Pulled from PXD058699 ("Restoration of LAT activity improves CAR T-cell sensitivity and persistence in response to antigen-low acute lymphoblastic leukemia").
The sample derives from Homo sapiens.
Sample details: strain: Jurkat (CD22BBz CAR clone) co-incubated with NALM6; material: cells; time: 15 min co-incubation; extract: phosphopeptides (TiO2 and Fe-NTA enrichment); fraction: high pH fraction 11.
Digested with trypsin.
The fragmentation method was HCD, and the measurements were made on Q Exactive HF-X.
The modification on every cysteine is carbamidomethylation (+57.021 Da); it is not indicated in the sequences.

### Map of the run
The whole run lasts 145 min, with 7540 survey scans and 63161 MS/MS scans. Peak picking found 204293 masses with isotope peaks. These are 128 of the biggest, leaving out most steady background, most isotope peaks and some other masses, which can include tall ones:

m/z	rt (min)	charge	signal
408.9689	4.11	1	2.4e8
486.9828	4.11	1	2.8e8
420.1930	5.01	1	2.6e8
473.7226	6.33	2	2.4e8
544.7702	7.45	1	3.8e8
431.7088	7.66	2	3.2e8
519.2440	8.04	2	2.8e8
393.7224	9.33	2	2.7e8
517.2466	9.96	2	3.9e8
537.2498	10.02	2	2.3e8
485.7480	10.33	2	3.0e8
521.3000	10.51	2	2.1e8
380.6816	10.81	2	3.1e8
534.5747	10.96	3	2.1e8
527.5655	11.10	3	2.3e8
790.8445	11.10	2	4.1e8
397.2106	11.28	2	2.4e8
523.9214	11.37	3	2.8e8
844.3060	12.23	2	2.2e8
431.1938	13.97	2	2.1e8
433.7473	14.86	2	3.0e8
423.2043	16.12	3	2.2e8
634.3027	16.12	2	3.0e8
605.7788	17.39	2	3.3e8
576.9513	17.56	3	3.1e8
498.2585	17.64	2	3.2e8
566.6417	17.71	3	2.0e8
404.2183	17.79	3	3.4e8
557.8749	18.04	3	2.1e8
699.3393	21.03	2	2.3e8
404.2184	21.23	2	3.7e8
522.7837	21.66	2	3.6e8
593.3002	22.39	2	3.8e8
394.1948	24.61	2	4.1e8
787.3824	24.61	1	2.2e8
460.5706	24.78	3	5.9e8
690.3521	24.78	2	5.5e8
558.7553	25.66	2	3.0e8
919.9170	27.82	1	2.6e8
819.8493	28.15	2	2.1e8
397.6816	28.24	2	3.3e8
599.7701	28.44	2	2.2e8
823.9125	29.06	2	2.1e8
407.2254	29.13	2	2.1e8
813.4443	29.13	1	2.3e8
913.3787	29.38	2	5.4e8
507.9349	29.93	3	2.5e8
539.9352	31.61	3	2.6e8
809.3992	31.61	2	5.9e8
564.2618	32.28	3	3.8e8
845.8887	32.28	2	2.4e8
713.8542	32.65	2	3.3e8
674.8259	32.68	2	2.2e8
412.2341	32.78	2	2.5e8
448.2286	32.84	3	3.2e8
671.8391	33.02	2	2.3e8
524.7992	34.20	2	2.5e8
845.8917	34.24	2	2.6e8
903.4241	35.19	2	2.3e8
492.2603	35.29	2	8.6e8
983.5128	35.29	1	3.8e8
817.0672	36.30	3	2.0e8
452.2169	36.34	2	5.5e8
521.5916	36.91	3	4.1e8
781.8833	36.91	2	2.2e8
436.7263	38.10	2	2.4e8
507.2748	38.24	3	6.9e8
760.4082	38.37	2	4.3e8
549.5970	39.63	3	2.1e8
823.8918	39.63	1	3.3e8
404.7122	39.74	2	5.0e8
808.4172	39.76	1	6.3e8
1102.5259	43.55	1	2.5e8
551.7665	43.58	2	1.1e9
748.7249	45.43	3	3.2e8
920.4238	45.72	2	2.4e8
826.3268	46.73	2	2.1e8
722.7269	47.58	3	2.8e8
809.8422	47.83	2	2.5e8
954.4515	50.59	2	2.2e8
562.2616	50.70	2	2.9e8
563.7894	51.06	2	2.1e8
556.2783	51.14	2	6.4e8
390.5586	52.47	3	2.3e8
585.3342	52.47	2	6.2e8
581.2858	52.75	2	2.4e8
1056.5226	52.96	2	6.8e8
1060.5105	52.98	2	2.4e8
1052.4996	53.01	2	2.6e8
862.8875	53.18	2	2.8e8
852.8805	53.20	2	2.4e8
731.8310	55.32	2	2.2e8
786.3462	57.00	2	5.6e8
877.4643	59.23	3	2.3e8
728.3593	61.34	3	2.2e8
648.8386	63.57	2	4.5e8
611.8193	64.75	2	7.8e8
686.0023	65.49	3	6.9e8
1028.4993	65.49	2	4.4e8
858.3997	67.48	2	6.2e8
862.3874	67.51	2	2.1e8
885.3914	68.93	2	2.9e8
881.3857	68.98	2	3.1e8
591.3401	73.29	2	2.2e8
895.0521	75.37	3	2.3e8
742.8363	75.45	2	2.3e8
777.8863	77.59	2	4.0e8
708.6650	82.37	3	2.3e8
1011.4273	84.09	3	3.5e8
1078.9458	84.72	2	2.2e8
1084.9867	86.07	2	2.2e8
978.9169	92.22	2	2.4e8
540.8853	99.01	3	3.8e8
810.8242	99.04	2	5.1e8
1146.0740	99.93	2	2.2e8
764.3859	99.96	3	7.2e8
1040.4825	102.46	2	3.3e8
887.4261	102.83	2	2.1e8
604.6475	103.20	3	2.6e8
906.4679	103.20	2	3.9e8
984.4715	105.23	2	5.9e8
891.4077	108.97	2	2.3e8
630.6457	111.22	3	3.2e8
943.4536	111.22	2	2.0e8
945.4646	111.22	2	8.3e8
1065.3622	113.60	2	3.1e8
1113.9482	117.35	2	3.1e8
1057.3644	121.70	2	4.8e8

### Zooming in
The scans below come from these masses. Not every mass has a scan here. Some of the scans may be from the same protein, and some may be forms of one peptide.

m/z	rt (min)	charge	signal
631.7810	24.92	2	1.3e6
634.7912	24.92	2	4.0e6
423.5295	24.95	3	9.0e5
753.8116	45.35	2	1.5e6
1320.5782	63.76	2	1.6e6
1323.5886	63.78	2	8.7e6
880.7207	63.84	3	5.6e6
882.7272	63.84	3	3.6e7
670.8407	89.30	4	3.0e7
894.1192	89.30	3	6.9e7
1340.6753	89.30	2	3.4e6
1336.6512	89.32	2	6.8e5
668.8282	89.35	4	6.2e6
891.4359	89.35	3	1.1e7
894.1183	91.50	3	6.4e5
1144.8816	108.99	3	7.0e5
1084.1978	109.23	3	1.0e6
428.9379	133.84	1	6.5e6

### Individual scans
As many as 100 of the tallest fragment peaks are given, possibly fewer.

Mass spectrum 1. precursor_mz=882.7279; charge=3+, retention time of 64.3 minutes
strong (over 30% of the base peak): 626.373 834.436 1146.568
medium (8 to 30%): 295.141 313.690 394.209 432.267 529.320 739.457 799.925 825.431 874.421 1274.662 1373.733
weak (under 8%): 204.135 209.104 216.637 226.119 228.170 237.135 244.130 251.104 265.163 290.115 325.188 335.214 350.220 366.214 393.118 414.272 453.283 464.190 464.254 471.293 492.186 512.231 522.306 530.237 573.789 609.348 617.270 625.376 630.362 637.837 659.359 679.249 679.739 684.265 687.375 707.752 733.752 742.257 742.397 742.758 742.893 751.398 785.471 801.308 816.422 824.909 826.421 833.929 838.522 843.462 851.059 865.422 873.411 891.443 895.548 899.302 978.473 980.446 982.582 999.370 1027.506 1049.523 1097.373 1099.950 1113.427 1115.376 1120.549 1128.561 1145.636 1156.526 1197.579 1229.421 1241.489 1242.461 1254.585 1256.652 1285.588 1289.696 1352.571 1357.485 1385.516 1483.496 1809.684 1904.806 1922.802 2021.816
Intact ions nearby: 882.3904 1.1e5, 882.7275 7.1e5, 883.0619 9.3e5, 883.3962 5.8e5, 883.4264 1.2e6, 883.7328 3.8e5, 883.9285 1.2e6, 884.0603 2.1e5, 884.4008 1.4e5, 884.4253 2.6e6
Labelled peaks: 335.214 y3, 432.267 y4, 216.637 y4^2, 529.320 y5, 265.163 y5^2, 626.373 y6, 313.690 y6^2, 739.457 y7, 838.522 y8, 895.548 y9, 982.582 y10, 1145.636 y11, 1289.696 y13, 209.104 b2, 530.237 b5, 617.270 b6, 899.302 b8, 1115.376 b10, 1229.421 b11, 707.752 b13^2, 609.348 y6-NH3, 512.231 b5-H2O, 742.257 b14-H2O^2, 742.758 b14-NH3^2, 226.119 int(SGV-H2O), 244.130 int(SGV)
Putative peptide: HAASYSS(ph)DSENQGSYSGVIPPPPGR(+6)
How sure: 0.80
Close rivals: HAASYSSDS(ph)ENQGSYSGVIPPPPGR(+6) (prob. 0.10); HAASYS(ph)SDSENQGSYSGVIPPPPGR(+6) (prob. 0.05)
Localization is not certain.

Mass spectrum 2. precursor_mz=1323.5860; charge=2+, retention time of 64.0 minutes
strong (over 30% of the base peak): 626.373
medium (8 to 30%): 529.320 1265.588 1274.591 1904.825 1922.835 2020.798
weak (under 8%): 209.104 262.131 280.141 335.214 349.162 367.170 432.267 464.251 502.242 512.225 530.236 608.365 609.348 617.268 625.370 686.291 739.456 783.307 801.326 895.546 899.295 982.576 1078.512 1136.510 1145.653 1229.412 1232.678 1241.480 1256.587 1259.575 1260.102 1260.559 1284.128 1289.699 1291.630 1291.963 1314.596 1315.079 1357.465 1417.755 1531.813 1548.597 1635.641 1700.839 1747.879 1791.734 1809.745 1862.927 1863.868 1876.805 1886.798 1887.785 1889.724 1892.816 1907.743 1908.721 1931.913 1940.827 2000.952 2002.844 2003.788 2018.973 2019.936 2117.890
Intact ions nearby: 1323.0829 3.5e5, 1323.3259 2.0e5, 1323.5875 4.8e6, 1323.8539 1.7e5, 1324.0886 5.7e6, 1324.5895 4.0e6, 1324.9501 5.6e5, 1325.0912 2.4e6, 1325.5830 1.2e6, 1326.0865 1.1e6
Labelled peaks: 335.214 y3, 432.267 y4, 529.320 y5, 626.373 y6, 739.456 y7, 895.546 y9, 982.576 y10, 1145.653 y11, 1232.678 y12, 1289.699 y13, 1417.755 y14, 1531.813 y15, 1747.879 y17, 209.104 b2, 280.141 b3, 367.170 b4, 530.236 b5, 617.268 b6, 899.295 b8, 1229.412 b11, 1357.465 b12, 2020.798 b19, 609.348 y6-NH3, 1931.913 y19-H3PO4, 262.131 b3-H2O, 349.162 b4-H2O, 512.225 b5-H2O, 686.291 b7-H3PO4, 801.326 b8-H3PO4, 1809.745 b18-H3PO4, 1922.835 b19-H3PO4, 502.242 a5, 1274.591 parent-H3PO4^2, 1315.079 parent-NH3^2
Putative peptide: HAASYSS(ph)DSENQGSYSGVIPPPPGR(+6)
How sure: 0.95

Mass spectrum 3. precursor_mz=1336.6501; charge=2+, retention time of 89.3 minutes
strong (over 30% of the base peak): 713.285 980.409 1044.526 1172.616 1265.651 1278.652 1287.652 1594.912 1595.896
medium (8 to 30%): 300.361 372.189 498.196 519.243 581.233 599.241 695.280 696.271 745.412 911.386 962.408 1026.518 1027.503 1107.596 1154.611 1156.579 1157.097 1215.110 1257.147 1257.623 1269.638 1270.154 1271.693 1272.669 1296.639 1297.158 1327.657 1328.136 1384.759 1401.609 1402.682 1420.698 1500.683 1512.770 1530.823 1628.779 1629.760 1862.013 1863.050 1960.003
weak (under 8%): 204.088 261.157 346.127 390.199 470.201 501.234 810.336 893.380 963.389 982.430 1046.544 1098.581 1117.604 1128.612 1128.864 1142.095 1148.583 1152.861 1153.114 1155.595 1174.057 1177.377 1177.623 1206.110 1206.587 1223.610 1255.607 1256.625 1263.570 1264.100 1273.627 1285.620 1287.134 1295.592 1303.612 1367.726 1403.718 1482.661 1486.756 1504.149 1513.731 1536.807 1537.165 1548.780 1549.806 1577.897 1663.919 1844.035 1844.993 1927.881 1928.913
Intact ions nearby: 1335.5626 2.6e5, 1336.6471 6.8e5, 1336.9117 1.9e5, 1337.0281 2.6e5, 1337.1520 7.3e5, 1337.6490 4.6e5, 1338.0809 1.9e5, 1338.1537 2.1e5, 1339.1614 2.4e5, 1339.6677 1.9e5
Labelled peaks: 261.157 y2, 390.199 y3, 519.243 y4, 745.412 y6, 1044.526 y9, 1172.616 y10, 1271.693 y11, 1384.759 y12, 1594.912 y14, 1960.003 y17, 1156.579 y20^2, 1257.623 y22^2, 498.196 b5, 599.241 b6, 713.285 b7, 810.336 b8, 911.386 b9, 1401.609 b13, 1500.683 b14, 1628.779 b15, 1927.881 b18, 1206.587 b22^2, 372.189 y3-H2O, 501.234 y4-H2O, 1026.518 y9-H2O, 1027.503 y9-NH3, 1154.611 y10-H2O, 1155.595 y10-NH3, 1367.726 y12-NH3, 1577.897 y14-NH3, 1663.919 y15-H3PO4, 1862.013 y17-H3PO4, 1107.596 y20-H3PO4^2, 581.233 b6-H2O, 695.280 b7-H2O, 696.271 b7-NH3, 893.380 b9-H2O, 980.409 b10-H3PO4, 1303.612 b13-H3PO4, 1402.682 b14-H3PO4, 1482.661 b14-H2O, 470.201 a5, 1287.652 parent-H3PO4^2, 1327.657 parent-H2O^2, 1328.136 parent-NH3^2
Putative peptide: TGSDHTNPTS(ph)PLLVKPSDLLEENK
How sure: 0.99

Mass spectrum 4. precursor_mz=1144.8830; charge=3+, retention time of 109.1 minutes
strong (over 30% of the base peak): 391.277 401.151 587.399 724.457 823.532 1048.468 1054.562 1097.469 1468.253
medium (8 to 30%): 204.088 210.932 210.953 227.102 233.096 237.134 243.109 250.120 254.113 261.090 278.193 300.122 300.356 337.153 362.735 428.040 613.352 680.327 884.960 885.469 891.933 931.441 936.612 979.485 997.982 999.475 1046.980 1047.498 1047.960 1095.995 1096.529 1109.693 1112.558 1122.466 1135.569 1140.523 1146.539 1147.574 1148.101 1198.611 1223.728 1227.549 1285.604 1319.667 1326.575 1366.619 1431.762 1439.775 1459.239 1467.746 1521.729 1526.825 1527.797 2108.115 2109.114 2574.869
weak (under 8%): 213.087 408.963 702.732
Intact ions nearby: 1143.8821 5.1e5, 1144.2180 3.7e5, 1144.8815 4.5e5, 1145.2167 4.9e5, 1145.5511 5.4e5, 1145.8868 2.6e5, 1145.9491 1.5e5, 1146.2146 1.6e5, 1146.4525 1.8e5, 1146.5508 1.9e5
Labelled peaks: 391.277 y3, 587.399 y5, 724.457 y6, 362.735 y6^2, 823.532 y7, 936.612 y8, 1223.728 y11, 1439.775 y13, 1526.825 y14, 884.960 y16^2, 2108.115 y19, 1054.562 y19^2, 1467.746 y26^2, 1459.239 y26-NH3^2, 254.113 b3-H3PO4, 401.151 b4-H3PO4, 1227.549 b11-H3PO4, 227.102 int(PE), 237.134 int(VH), 243.109 int(NQ), 885.469 y16^2+i, 1468.253 y26^2+i, 2109.114 y19+i
Putative peptide: S(ph)PSM(ox)PSLNQTWPELNQSSEDTAIVHPVPIR(+6)
How sure: 0.70
Close rivals: SPS(ph)M(ox)PSLNQTWPELNQSSEDTAIVHPVPIR(+6) (prob. 0.10); something unlisted (prob. 0.20)
Localization is not certain.

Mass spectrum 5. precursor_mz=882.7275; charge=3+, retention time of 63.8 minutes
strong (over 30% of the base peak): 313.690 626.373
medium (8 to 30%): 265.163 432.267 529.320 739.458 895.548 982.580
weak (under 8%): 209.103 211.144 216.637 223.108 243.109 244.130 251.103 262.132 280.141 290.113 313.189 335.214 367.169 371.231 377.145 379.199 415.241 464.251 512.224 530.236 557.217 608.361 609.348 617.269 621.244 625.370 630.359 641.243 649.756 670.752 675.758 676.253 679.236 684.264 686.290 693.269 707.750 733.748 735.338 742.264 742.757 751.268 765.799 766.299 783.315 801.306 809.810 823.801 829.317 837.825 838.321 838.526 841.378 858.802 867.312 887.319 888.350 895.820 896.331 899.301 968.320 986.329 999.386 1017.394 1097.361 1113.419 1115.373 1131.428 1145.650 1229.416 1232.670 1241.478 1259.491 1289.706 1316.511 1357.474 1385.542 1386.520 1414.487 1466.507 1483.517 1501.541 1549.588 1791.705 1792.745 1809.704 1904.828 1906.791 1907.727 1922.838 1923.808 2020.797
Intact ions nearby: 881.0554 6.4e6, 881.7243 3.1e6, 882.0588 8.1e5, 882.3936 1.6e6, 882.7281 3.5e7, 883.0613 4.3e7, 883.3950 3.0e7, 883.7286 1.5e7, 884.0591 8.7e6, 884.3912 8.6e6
Same neutral mass as scan 2, in a different charge state and at about the same time. The peaks in common include that scan's y5, y6, y7, y9, y10, y11, y12 and y13.
Labelled peaks: 335.214 y3, 432.267 y4, 216.637 y4^2, 529.320 y5, 265.163 y5^2, 626.373 y6, 313.690 y6^2, 739.458 y7, 838.526 y8, 895.548 y9, 982.580 y10, 1145.650 y11, 1232.670 y12, 1289.706 y13, 209.103 b2, 280.141 b3, 367.169 b4, 530.236 b5, 617.269 b6, 899.301 b8, 986.329 b9, 1115.373 b10, 1229.416 b11, 1357.474 b12, 679.236 b12^2, 1414.487 b13, 707.750 b13^2, 751.268 b14^2, 1907.727 b18, 2020.797 b19, 415.241 y4-NH3, 609.348 y6-NH3, 262.132 b3-H2O, 512.224 b5-H2O, 686.290 b7-H3PO4, 888.350 b9-H3PO4, 968.320 b9-H2O, 1017.394 b10-H3PO4, 1097.361 b10-H2O, 1131.428 b11-H3PO4, 1259.491 b12-H3PO4, 1316.511 b13-H3PO4, 1483.517 b14-H2O, 742.264 b14-H2O^2, 742.757 b14-NH3^2, 823.801 b15-H2O^2, 867.312 b16-H2O^2, 895.820 b17-H2O^2, 211.144 int(IP), 223.108 int(SY-CO), 243.109 int(NQ), 244.130 int(SGV), 251.103 int(SY)
Putative peptide: HAASYSS(ph)DSENQGSYSGVIPPPPGR(+6)
How sure: 0.90
Close rivals: HAASYS(ph)SDSENQGSYSGVIPPPPGR(+6) (prob. 0.05)
Localization is not certain.

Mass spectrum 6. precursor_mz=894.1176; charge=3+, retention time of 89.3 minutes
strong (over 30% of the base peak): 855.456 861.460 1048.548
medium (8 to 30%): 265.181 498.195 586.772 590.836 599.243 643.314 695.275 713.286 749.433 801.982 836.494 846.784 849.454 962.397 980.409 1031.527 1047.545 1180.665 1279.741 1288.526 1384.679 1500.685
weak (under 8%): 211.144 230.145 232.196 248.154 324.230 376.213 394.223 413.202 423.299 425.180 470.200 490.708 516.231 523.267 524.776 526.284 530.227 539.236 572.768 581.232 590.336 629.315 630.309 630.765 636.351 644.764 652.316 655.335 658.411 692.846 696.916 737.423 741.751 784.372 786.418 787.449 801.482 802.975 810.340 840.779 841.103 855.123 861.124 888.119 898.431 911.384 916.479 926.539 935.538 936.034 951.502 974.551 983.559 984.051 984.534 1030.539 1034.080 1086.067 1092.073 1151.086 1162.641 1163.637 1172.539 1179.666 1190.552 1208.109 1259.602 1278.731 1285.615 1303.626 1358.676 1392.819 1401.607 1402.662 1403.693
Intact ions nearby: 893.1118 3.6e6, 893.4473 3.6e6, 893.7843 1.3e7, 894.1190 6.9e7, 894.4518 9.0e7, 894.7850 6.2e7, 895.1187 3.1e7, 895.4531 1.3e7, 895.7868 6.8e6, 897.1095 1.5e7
Against scan 3, the neutral mass is about 8.05 Da heavier. Recurring here: scan 3's b5, b6, b7, b8, b9, b13 and b14. Shifted by that mass: scan 3's y10 to 1180.665, y11 to 1279.741, y12 to 1392.819.
Labelled peaks: 265.181 y2, 394.223 y3, 523.267 y4, 636.351 y5, 749.433 y6, 951.502 y8, 1048.548 y9, 524.776 y9^2, 1180.665 y10, 590.836 y10^2, 1279.741 y11, 1392.819 y12, 696.916 y12^2, 801.982 y14^2, 984.534 y17^2, 1092.073 y19^2, 498.195 b5, 599.243 b6, 713.286 b7, 810.340 b8, 911.384 b9, 1288.526 b12, 644.764 b12^2, 1401.607 b13, 1500.685 b14, 248.154 y2-NH3, 376.213 y3-H2O, 1030.539 y9-H2O, 1031.527 y9-NH3, 1163.637 y10-NH3, 836.494 y15-H3PO4^2, 935.538 y17-H3PO4^2, 581.232 b6-H2O, 695.275 b7-H2O, 980.409 b10-H3PO4, 490.708 b10-H3PO4^2, 539.236 b11-H3PO4^2, 1190.552 b12-H3PO4, 1303.626 b13-H3PO4, 652.316 b13-H3PO4^2, 470.200 a5, 861.460 parent-H3PO4^3, 888.119 parent-H2O^3, 211.144 int(PL), 232.196 int(VK(+4)), 324.230 int(PLL), 413.202 int(PSDL), 423.299 int(PLLV), 526.284 int(PSDLL), 655.335 int(PSDLLE), 936.034 y17-H3PO4^2+i
Putative peptide: TGSDHTNPTS(ph)PLLVK(+4)PSDLLEENK(+4)
How sure: 0.99

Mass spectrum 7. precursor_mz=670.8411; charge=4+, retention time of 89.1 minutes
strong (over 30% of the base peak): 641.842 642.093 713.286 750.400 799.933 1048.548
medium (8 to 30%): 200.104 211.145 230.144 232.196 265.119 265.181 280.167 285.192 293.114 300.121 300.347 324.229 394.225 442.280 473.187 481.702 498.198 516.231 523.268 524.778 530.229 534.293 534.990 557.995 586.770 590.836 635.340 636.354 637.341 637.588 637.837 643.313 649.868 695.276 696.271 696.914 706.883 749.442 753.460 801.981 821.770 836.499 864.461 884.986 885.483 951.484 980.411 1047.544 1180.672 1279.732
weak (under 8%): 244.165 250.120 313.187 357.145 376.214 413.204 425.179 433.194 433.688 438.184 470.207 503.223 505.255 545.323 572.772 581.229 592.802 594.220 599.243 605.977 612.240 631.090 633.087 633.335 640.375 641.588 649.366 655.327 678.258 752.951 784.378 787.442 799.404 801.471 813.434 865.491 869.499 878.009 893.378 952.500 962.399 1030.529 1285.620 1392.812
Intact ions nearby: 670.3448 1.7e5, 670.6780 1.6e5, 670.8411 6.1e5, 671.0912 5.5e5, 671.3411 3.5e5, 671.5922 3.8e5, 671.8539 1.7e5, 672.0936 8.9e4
Same neutral mass as scan 6, at another charge and at about the same time. The peaks in common include scan 6's y9, y9^2, y10, y10^2, y11, y12, y12^2 and y14^2.
Labelled peaks: 265.181 y2, 394.225 y3, 523.268 y4, 636.354 y5, 749.442 y6, 864.461 y7, 951.484 y8, 1048.548 y9, 524.778 y9^2, 1180.672 y10, 590.836 y10^2, 1279.732 y11, 640.375 y11^2, 1392.812 y12, 696.914 y12^2, 753.460 y13^2, 801.981 y14^2, 534.990 y14^3, 885.483 y15^2, 498.198 b5, 599.243 b6, 300.121 b6^2, 713.286 b7, 357.145 b7^2, 376.214 y3-H2O, 505.255 y4-H2O, 1030.529 y9-H2O, 836.499 y15-H3PO4^2, 581.229 b6-H2O, 695.276 b7-H2O, 696.271 b7-NH3, 893.378 b9-H2O, 980.411 b10-H3PO4, 211.145 int(PL), 232.196 int(VK(+4)), 324.229 int(PLL), 413.204 int(PSDL), 655.327 int(PSDLLE)
Putative peptide: TGSDHTNPTS(ph)PLLVK(+4)PSDLLEENK(+4)
How sure: 0.98

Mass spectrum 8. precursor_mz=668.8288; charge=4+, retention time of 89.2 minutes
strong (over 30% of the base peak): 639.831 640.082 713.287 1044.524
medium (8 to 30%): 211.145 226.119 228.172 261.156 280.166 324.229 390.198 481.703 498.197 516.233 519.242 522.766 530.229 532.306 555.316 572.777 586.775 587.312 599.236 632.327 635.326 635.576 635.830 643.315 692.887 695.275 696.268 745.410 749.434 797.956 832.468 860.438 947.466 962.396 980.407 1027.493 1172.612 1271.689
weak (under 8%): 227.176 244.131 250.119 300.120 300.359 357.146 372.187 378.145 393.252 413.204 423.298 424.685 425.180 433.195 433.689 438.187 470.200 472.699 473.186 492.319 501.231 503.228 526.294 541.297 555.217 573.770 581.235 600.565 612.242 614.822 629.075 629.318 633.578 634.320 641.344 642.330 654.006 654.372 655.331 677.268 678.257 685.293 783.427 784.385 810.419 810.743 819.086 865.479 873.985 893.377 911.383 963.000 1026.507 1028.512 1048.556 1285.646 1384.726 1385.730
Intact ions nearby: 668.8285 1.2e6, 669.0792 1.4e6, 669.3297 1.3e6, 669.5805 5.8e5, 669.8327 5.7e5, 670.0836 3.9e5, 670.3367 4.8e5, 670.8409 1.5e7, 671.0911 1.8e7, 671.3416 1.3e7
Same neutral mass as scan 3, in a different charge state and at about the same time. Recurring here: scan 3's b9, y2, y3, y4, y6, y9, y10 and y11.
Labelled peaks: 261.156 y2, 390.198 y3, 519.242 y4, 632.327 y5, 745.410 y6, 860.438 y7, 947.466 y8, 1044.524 y9, 522.766 y9^2, 1172.612 y10, 1271.689 y11, 692.887 y12^2, 749.434 y13^2, 797.956 y14^2, 532.306 y14^3, 654.006 y17^3, 498.197 b5, 599.236 b6, 300.120 b6^2, 713.287 b7, 357.146 b7^2, 911.383 b9, 244.131 y2-NH3, 372.187 y3-H2O, 501.231 y4-H2O, 1026.507 y9-H2O, 1027.493 y9-NH3, 832.468 y15-H3PO4^2, 1028.512 y18-H2O^2, 581.235 b6-H2O, 695.275 b7-H2O, 696.268 b7-NH3, 893.377 b9-H2O, 980.407 b10-H3PO4, 470.200 a5, 685.293 a7, 211.145 int(PL), 227.176 int(LL), 228.172 int(VK), 324.229 int(PLL), 378.145 int(S(ph)PL), 413.204 int(PSDL), 423.298 int(PLLV), 655.331 int(PSDLLE)
Putative peptide: TGSDHTNPTS(ph)PLLVKPSDLLEENK
How sure: 0.99

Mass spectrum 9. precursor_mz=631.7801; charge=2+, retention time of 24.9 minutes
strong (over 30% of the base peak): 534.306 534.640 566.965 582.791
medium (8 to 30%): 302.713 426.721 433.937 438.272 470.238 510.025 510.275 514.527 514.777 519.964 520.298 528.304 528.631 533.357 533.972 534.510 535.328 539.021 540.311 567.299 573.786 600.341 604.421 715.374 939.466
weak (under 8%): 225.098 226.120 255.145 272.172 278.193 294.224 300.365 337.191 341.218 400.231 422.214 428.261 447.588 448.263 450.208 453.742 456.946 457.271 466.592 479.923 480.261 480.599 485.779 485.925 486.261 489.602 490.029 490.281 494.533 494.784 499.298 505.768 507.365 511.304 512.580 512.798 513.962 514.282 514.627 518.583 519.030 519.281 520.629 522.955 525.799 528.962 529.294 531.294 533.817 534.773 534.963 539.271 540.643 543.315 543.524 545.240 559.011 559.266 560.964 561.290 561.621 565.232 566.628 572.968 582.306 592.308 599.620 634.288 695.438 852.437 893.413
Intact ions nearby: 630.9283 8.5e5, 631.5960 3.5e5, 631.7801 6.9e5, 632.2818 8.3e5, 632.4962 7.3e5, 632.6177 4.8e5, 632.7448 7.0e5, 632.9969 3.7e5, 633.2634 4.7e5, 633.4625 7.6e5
Labelled peaks: 272.172 y2, 400.231 y3, 499.298 y4, 715.374 y6, 852.437 y7, 426.721 y7^2, 939.466 y8, 470.238 y8^2, 255.145 y2-NH3, 226.120 b3-H3PO4, 450.208 b5-H3PO4, 565.232 b6-H3PO4, 893.413 b9-H3PO4, 582.791 parent-H3PO4^2
Putative peptide: GS(ph)VSHDTVQPR
How sure: 0.98

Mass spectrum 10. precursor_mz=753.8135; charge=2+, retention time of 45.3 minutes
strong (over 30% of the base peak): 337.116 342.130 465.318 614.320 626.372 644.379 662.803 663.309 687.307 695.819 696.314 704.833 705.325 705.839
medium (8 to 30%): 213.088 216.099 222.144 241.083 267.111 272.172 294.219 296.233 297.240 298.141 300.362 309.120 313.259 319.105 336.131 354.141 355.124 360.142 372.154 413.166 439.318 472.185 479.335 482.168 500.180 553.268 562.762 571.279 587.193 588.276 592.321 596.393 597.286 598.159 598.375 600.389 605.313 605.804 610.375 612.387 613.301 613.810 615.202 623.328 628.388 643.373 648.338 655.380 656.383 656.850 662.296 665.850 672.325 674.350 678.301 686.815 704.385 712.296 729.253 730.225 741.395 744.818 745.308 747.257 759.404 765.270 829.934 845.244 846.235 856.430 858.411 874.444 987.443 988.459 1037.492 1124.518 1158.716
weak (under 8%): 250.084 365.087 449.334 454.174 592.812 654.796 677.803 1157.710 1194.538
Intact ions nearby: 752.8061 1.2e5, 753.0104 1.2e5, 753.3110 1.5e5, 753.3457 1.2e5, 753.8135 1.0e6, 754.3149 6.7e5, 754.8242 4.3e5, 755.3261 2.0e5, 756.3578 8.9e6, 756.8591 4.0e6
Labelled peaks: 644.379 y5, 759.404 y6, 874.444 y7, 1037.492 y8, 1124.518 y9, 562.762 y9^2, 216.099 b2, 626.372 y5-H2O, 741.395 y6-H2O, 856.430 y7-H2O, 597.286 y10-H3PO4^2, 365.087 b3-H2O, 372.154 b4-H3PO4, 765.270 b7-H3PO4, 845.244 b7-H2O, 846.235 b7-NH3, 704.833 parent-H3PO4^2, 744.818 parent-H2O^2, 745.308 parent-NH3^2
Putative peptide: QSS(ph)SYDDPWKIT
How sure: 0.75
Close rivals: QS(ph)SSYDDPWKIT (prob. 0.15); QSSS(ph)YDDPWKIT (prob. 0.05)
Localization is not certain.

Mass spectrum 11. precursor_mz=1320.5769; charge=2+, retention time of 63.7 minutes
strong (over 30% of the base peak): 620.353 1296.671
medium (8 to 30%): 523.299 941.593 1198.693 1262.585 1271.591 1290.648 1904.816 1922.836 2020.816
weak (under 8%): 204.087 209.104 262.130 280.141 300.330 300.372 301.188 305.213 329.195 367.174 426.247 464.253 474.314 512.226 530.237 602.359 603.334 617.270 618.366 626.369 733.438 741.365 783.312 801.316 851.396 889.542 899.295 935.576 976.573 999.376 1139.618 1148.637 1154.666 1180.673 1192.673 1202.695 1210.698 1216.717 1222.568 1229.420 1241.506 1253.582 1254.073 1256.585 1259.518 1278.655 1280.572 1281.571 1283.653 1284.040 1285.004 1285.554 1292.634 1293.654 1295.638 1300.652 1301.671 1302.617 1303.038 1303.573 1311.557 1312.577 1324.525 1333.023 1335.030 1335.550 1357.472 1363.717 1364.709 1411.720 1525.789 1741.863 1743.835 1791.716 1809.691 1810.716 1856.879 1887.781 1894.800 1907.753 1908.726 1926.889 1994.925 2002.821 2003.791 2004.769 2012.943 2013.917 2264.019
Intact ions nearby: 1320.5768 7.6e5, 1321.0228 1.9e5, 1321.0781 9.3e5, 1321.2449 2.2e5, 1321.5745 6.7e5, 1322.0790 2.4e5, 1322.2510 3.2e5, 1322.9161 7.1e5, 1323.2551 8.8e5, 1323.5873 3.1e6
Against scan 2, this peptide measures about 6.02 Da lighter. Shared peaks include that scan's b3, b4, b5, b6, b8, b11, b12 and b19. Shifted by that mass: that scan's y3 to 329.195, y4 to 426.247, y5 to 523.299, y6 to 620.353, y7 to 733.438.
Labelled peaks: 329.195 y3, 426.247 y4, 523.299 y5, 620.353 y6, 733.438 y7, 976.573 y10, 1139.618 y11, 1411.720 y14, 1525.789 y15, 1741.863 y17, 1856.879 y18, 209.104 b2, 280.141 b3, 367.174 b4, 530.237 b5, 617.270 b6, 899.295 b8, 1229.420 b11, 1357.472 b12, 2020.816 b19, 603.334 y6-NH3, 2012.943 y20-H3PO4, 262.130 b3-H2O, 512.226 b5-H2O, 801.316 b8-H3PO4, 1922.836 b19-H3PO4, 2003.791 b19-NH3, 1271.591 parent-H3PO4^2, 1311.557 parent-H2O^2
Putative peptide: HAASYSS(ph)DSENQGSYSGVIPPPPGR
How sure: 0.90
Close rivals: HAASYS(ph)SDSENQGSYSGVIPPPPGR (prob. 0.10)
Localization is not certain.

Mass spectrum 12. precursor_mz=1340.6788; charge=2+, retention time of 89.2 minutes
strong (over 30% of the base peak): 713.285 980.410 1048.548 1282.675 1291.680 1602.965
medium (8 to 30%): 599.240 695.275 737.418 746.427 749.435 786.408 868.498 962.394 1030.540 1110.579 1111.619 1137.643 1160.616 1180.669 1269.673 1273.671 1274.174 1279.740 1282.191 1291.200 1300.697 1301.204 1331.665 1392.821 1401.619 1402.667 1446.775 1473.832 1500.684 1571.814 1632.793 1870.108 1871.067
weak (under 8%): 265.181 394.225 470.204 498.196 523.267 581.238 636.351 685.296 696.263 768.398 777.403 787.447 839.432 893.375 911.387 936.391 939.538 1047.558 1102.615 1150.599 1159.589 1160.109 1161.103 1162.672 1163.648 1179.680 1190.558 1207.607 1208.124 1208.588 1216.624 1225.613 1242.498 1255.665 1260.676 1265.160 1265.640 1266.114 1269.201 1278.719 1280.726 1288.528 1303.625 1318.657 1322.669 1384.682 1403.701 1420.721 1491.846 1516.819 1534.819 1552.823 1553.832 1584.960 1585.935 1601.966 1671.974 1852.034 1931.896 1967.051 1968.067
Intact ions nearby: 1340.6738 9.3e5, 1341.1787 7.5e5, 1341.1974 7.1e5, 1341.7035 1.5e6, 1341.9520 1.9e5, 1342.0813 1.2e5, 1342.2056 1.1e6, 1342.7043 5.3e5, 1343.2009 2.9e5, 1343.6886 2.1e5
The same neutral mass as scan 7, in a different charge state and at about the same time. Recurring here: scan 7's y3, y4, y5, y6, y9, y10, y11 and y12.
Labelled peaks: 265.181 y2, 394.225 y3, 523.267 y4, 636.351 y5, 749.435 y6, 1048.548 y9, 1180.669 y10, 1279.740 y11, 1392.821 y12, 1602.965 y14, 1968.067 y17, 1160.616 y20^2, 498.196 b5, 599.240 b6, 713.285 b7, 911.387 b9, 1288.528 b12, 1401.619 b13, 1500.684 b14, 1632.793 b15, 1931.896 b18, 1208.588 b22^2, 1030.540 y9-H2O, 1162.672 y10-H2O, 1163.648 y10-NH3, 1584.960 y14-H2O, 1585.935 y14-NH3, 1671.974 y15-H3PO4, 1111.619 y20-H3PO4^2, 581.238 b6-H2O, 695.275 b7-H2O, 696.263 b7-NH3, 893.375 b9-H2O, 980.410 b10-H3PO4, 1190.558 b12-H3PO4, 1303.625 b13-H3PO4, 1534.819 b15-H3PO4, 1159.589 b22-H3PO4^2, 1216.624 b23-H3PO4^2, 685.296 a7, 1291.680 parent-H3PO4^2, 1331.665 parent-H2O^2
Putative peptide: TGSDHTNPTS(ph)PLLVK(+4)PSDLLEENK(+4)
How sure: 0.99

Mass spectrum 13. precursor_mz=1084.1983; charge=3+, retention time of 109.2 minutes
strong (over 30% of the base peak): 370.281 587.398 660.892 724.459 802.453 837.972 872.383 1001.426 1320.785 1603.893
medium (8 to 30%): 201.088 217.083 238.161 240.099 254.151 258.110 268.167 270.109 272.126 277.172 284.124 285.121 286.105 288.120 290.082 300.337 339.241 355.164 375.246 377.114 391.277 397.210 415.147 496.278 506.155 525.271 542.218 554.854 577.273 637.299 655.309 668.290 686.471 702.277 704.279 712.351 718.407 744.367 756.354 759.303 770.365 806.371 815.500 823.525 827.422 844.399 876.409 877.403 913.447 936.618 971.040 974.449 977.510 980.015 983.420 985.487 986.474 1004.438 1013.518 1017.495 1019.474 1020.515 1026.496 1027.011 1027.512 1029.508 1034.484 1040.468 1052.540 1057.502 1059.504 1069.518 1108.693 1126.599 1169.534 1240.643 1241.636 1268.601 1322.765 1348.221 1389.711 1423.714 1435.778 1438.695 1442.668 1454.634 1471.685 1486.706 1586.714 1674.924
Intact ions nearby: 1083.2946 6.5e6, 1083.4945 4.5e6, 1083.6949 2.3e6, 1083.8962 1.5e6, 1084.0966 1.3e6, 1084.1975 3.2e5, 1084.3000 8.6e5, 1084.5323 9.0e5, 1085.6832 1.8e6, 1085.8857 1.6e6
Labelled peaks: 391.277 y3, 587.398 y5, 724.459 y6, 823.525 y7, 936.618 y8, 1108.693 y10, 554.854 y10^2, 1320.785 y12, 660.892 y12^2, 1435.778 y13, 718.407 y13^2, 1603.893 y15, 802.453 y15^2, 1674.924 y16, 837.972 y16^2, 1240.643 y23^2, 270.109 int(DTA-H2O), 284.124 int(PAD), 288.120 int(DTA), 355.164 int(APAD)
Putative peptide: SSSS(ph)QTLTQFDSNIAPADPDTAIVHPVPIR(+6)
How sure: 0.25
Close rivals: S(ph)SSSQTLTQFDSNIAPADPDTAIVHPVPIR(+6) (prob. 0.25); SS(ph)SSQTLTQFDSNIAPADPDTAIVHPVPIR(+6) (prob. 0.15); SSS(ph)SQTLTQFDSNIAPADPDTAIVHPVPIR(+6) (prob. 0.10); something unlisted (prob. 0.25)
Localization is not certain.

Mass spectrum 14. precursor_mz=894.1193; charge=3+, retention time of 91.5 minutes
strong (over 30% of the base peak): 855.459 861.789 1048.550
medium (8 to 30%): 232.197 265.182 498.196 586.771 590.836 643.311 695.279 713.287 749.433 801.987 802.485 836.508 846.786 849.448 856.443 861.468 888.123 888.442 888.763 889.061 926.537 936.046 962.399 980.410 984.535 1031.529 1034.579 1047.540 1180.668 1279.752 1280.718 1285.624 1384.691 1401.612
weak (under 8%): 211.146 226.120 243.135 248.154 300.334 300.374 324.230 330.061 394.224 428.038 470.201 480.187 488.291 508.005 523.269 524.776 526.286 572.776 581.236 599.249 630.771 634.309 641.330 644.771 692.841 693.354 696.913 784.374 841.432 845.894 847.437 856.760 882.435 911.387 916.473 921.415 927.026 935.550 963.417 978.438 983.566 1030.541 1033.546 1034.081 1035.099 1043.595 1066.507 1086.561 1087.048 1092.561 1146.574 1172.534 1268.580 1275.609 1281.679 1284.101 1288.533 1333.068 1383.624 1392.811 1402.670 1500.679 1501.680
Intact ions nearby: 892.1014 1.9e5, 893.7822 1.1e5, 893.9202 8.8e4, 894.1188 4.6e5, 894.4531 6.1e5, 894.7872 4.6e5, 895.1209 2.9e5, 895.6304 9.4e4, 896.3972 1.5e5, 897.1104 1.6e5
Same neutral mass as scan 7, in a different charge state, but 2 min later. Recurring here: scan 7's y9, y9^2, y10, y10^2, y11, y12, y12^2 and y14^2.
Labelled peaks: 265.182 y2, 394.224 y3, 523.269 y4, 749.433 y6, 1048.550 y9, 524.776 y9^2, 1180.668 y10, 590.836 y10^2, 1279.752 y11, 1392.811 y12, 696.913 y12^2, 801.987 y14^2, 984.535 y17^2, 841.432 y22^3, 498.196 b5, 599.249 b6, 713.287 b7, 911.387 b9, 1288.533 b12, 644.771 b12^2, 1401.612 b13, 1500.679 b14, 248.154 y2-NH3, 847.437 y7-NH3, 1030.541 y9-H2O, 1031.529 y9-NH3, 836.508 y15-H3PO4^2, 935.550 y17-H3PO4^2, 480.187 b5-H2O, 581.236 b6-H2O, 695.279 b7-H2O, 980.410 b10-H3PO4, 470.201 a5, 861.468 parent-H3PO4^3, 888.123 parent-H2O^3, 888.442 parent-NH3^3, 211.146 int(PL), 232.197 int(VK(+4)), 243.135 int(LE), 324.230 int(PLL), 526.286 int(PSDLL), 802.485 y14^2+i, 936.046 y17-H3PO4^2+i, 1501.680 b14+i
Putative peptide: TGSDHTNPTS(ph)PLLVK(+4)PSDLLEENK(+4)
How sure: 0.98

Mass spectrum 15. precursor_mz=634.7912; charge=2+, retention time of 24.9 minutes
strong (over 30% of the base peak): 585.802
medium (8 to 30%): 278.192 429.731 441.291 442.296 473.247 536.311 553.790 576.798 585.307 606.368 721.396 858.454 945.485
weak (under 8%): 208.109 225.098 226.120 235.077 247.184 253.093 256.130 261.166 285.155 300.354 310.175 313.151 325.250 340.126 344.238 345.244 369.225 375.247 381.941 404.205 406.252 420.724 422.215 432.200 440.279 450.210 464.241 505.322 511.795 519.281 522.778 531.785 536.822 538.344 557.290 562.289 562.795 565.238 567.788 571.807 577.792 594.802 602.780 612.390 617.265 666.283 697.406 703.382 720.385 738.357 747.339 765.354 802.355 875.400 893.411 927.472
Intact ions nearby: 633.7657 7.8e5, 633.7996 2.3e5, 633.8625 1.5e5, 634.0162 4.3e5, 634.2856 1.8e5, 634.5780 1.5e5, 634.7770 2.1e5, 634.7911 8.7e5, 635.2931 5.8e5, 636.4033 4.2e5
Compared with scan 9, the neutral mass is about 6.02 Da heavier. Moved by the same mass: that scan's y2 to 278.192, y3 to 406.252, y4 to 505.322, y6 to 721.396, y7 to 858.454.
Labelled peaks: 278.192 y2, 406.252 y3, 505.322 y4, 606.368 y5, 721.396 y6, 858.454 y7, 429.731 y7^2, 945.485 y8, 473.247 y8^2, 522.778 y9^2, 261.166 y2-NH3, 703.382 y6-H2O, 420.724 y7-H2O^2, 927.472 y8-H2O, 464.241 y8-H2O^2, 557.290 y10-H3PO4^2, 226.120 b3-H3PO4, 313.151 b4-H3PO4, 450.210 b5-H3PO4, 565.238 b6-H3PO4, 666.283 b7-H3PO4, 765.354 b8-H3PO4, 893.411 b9-H3PO4, 585.802 parent-H3PO4^2, 225.098 int(SH), 253.093 int(HD), 340.126 int(SHD)
Putative peptide: GS(ph)VSHDTVQPR(+6)
How sure: 0.99

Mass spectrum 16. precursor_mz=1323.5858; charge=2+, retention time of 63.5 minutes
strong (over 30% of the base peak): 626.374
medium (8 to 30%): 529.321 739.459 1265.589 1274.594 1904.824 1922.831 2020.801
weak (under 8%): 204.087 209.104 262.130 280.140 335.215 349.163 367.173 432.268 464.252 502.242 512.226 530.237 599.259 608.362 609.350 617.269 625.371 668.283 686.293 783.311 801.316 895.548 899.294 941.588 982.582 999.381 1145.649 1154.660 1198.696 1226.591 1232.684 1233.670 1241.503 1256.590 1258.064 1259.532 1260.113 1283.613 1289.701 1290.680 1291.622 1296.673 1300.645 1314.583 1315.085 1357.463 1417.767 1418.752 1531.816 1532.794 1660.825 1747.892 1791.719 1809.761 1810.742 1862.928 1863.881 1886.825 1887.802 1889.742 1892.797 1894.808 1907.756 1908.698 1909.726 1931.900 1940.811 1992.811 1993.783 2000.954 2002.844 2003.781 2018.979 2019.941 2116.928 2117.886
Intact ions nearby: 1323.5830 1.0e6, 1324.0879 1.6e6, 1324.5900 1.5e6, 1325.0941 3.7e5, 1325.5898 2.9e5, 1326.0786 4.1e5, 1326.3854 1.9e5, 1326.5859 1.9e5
Same precursor as scan 2 and at about the same time. Recurring here: scan 2's y9, y10, y11, y12, y13, y14, y15 and y17.
Labelled peaks: 335.215 y3, 432.268 y4, 529.321 y5, 626.374 y6, 739.459 y7, 895.548 y9, 982.582 y10, 1145.649 y11, 1232.684 y12, 1289.701 y13, 1417.767 y14, 1531.816 y15, 1660.825 y16, 1747.892 y17, 1862.928 y18, 2116.928 y20, 209.104 b2, 280.140 b3, 367.173 b4, 530.237 b5, 617.269 b6, 899.294 b8, 1357.463 b12, 2020.801 b19, 609.350 y6-NH3, 2018.979 y20-H3PO4, 262.130 b3-H2O, 349.163 b4-H2O, 512.226 b5-H2O, 599.259 b6-H2O, 686.293 b7-H3PO4, 801.316 b8-H3PO4, 1809.761 b18-H3PO4, 1922.831 b19-H3PO4, 2003.781 b19-NH3, 502.242 a5, 1992.811 a19, 1274.594 parent-H3PO4^2, 1314.583 parent-H2O^2, 1315.085 parent-NH3^2
Putative peptide: HAASYSS(ph)DSENQGSYSGVIPPPPGR(+6)
How sure: 0.90
Close rivals: HAASYS(ph)SDSENQGSYSGVIPPPPGR(+6) (prob. 0.10)
Localization is not certain.

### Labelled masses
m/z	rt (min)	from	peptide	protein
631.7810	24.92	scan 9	GS(ph)VSHDTVQPR	REPS1
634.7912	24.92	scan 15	GS(ph)VSHDTVQPR(+6)	REPS1
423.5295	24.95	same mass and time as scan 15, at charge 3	GS(ph)VSHDTVQPR(+6)	REPS1
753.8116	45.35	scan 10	QSS(ph)SYDDPWKIT (site uncertain)	REPS1
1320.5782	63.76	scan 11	HAASYSS(ph)DSENQGSYSGVIPPPPGR (site uncertain)	REPS1
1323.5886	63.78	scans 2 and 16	HAASYSS(ph)DSENQGSYSGVIPPPPGR(+6)	REPS1
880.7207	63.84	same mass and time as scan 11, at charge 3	HAASYSS(ph)DSENQGSYSGVIPPPPGR (site uncertain)	REPS1
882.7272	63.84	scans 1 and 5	HAASYSS(ph)DSENQGSYSGVIPPPPGR(+6) (site uncertain)	REPS1
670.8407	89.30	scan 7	TGSDHTNPTS(ph)PLLVK(+4)PSDLLEENK(+4)	REPS1
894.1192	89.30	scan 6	TGSDHTNPTS(ph)PLLVK(+4)PSDLLEENK(+4)	REPS1
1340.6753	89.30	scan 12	TGSDHTNPTS(ph)PLLVK(+4)PSDLLEENK(+4)	REPS1
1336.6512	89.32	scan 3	TGSDHTNPTS(ph)PLLVKPSDLLEENK	REPS1
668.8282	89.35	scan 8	TGSDHTNPTS(ph)PLLVKPSDLLEENK	REPS1
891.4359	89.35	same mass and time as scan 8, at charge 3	TGSDHTNPTS(ph)PLLVKPSDLLEENK	REPS1
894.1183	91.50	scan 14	TGSDHTNPTS(ph)PLLVK(+4)PSDLLEENK(+4)	REPS1
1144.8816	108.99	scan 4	S(ph)PSM(ox)PSLNQTWPELNQSSEDTAIVHPVPIR(+6) (site uncertain)	a variant or close relative of REPS1
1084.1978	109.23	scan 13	SSSS(ph)QTLTQFDSNIAPADPDTAIVHPVPIR(+6) (only a guess)	REPS1, if the peptide is right
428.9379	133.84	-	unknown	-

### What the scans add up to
- Scans 1, 2, 3, 4, 5, 6, 7, 8, 9, 10, 11, 12, 14, 15 and 16: 5 peptides of RalBP1-associated Eps domain-containing protein 1 (REPS1, Q96D71) or of its close relatives. Scan 13 may belong here too.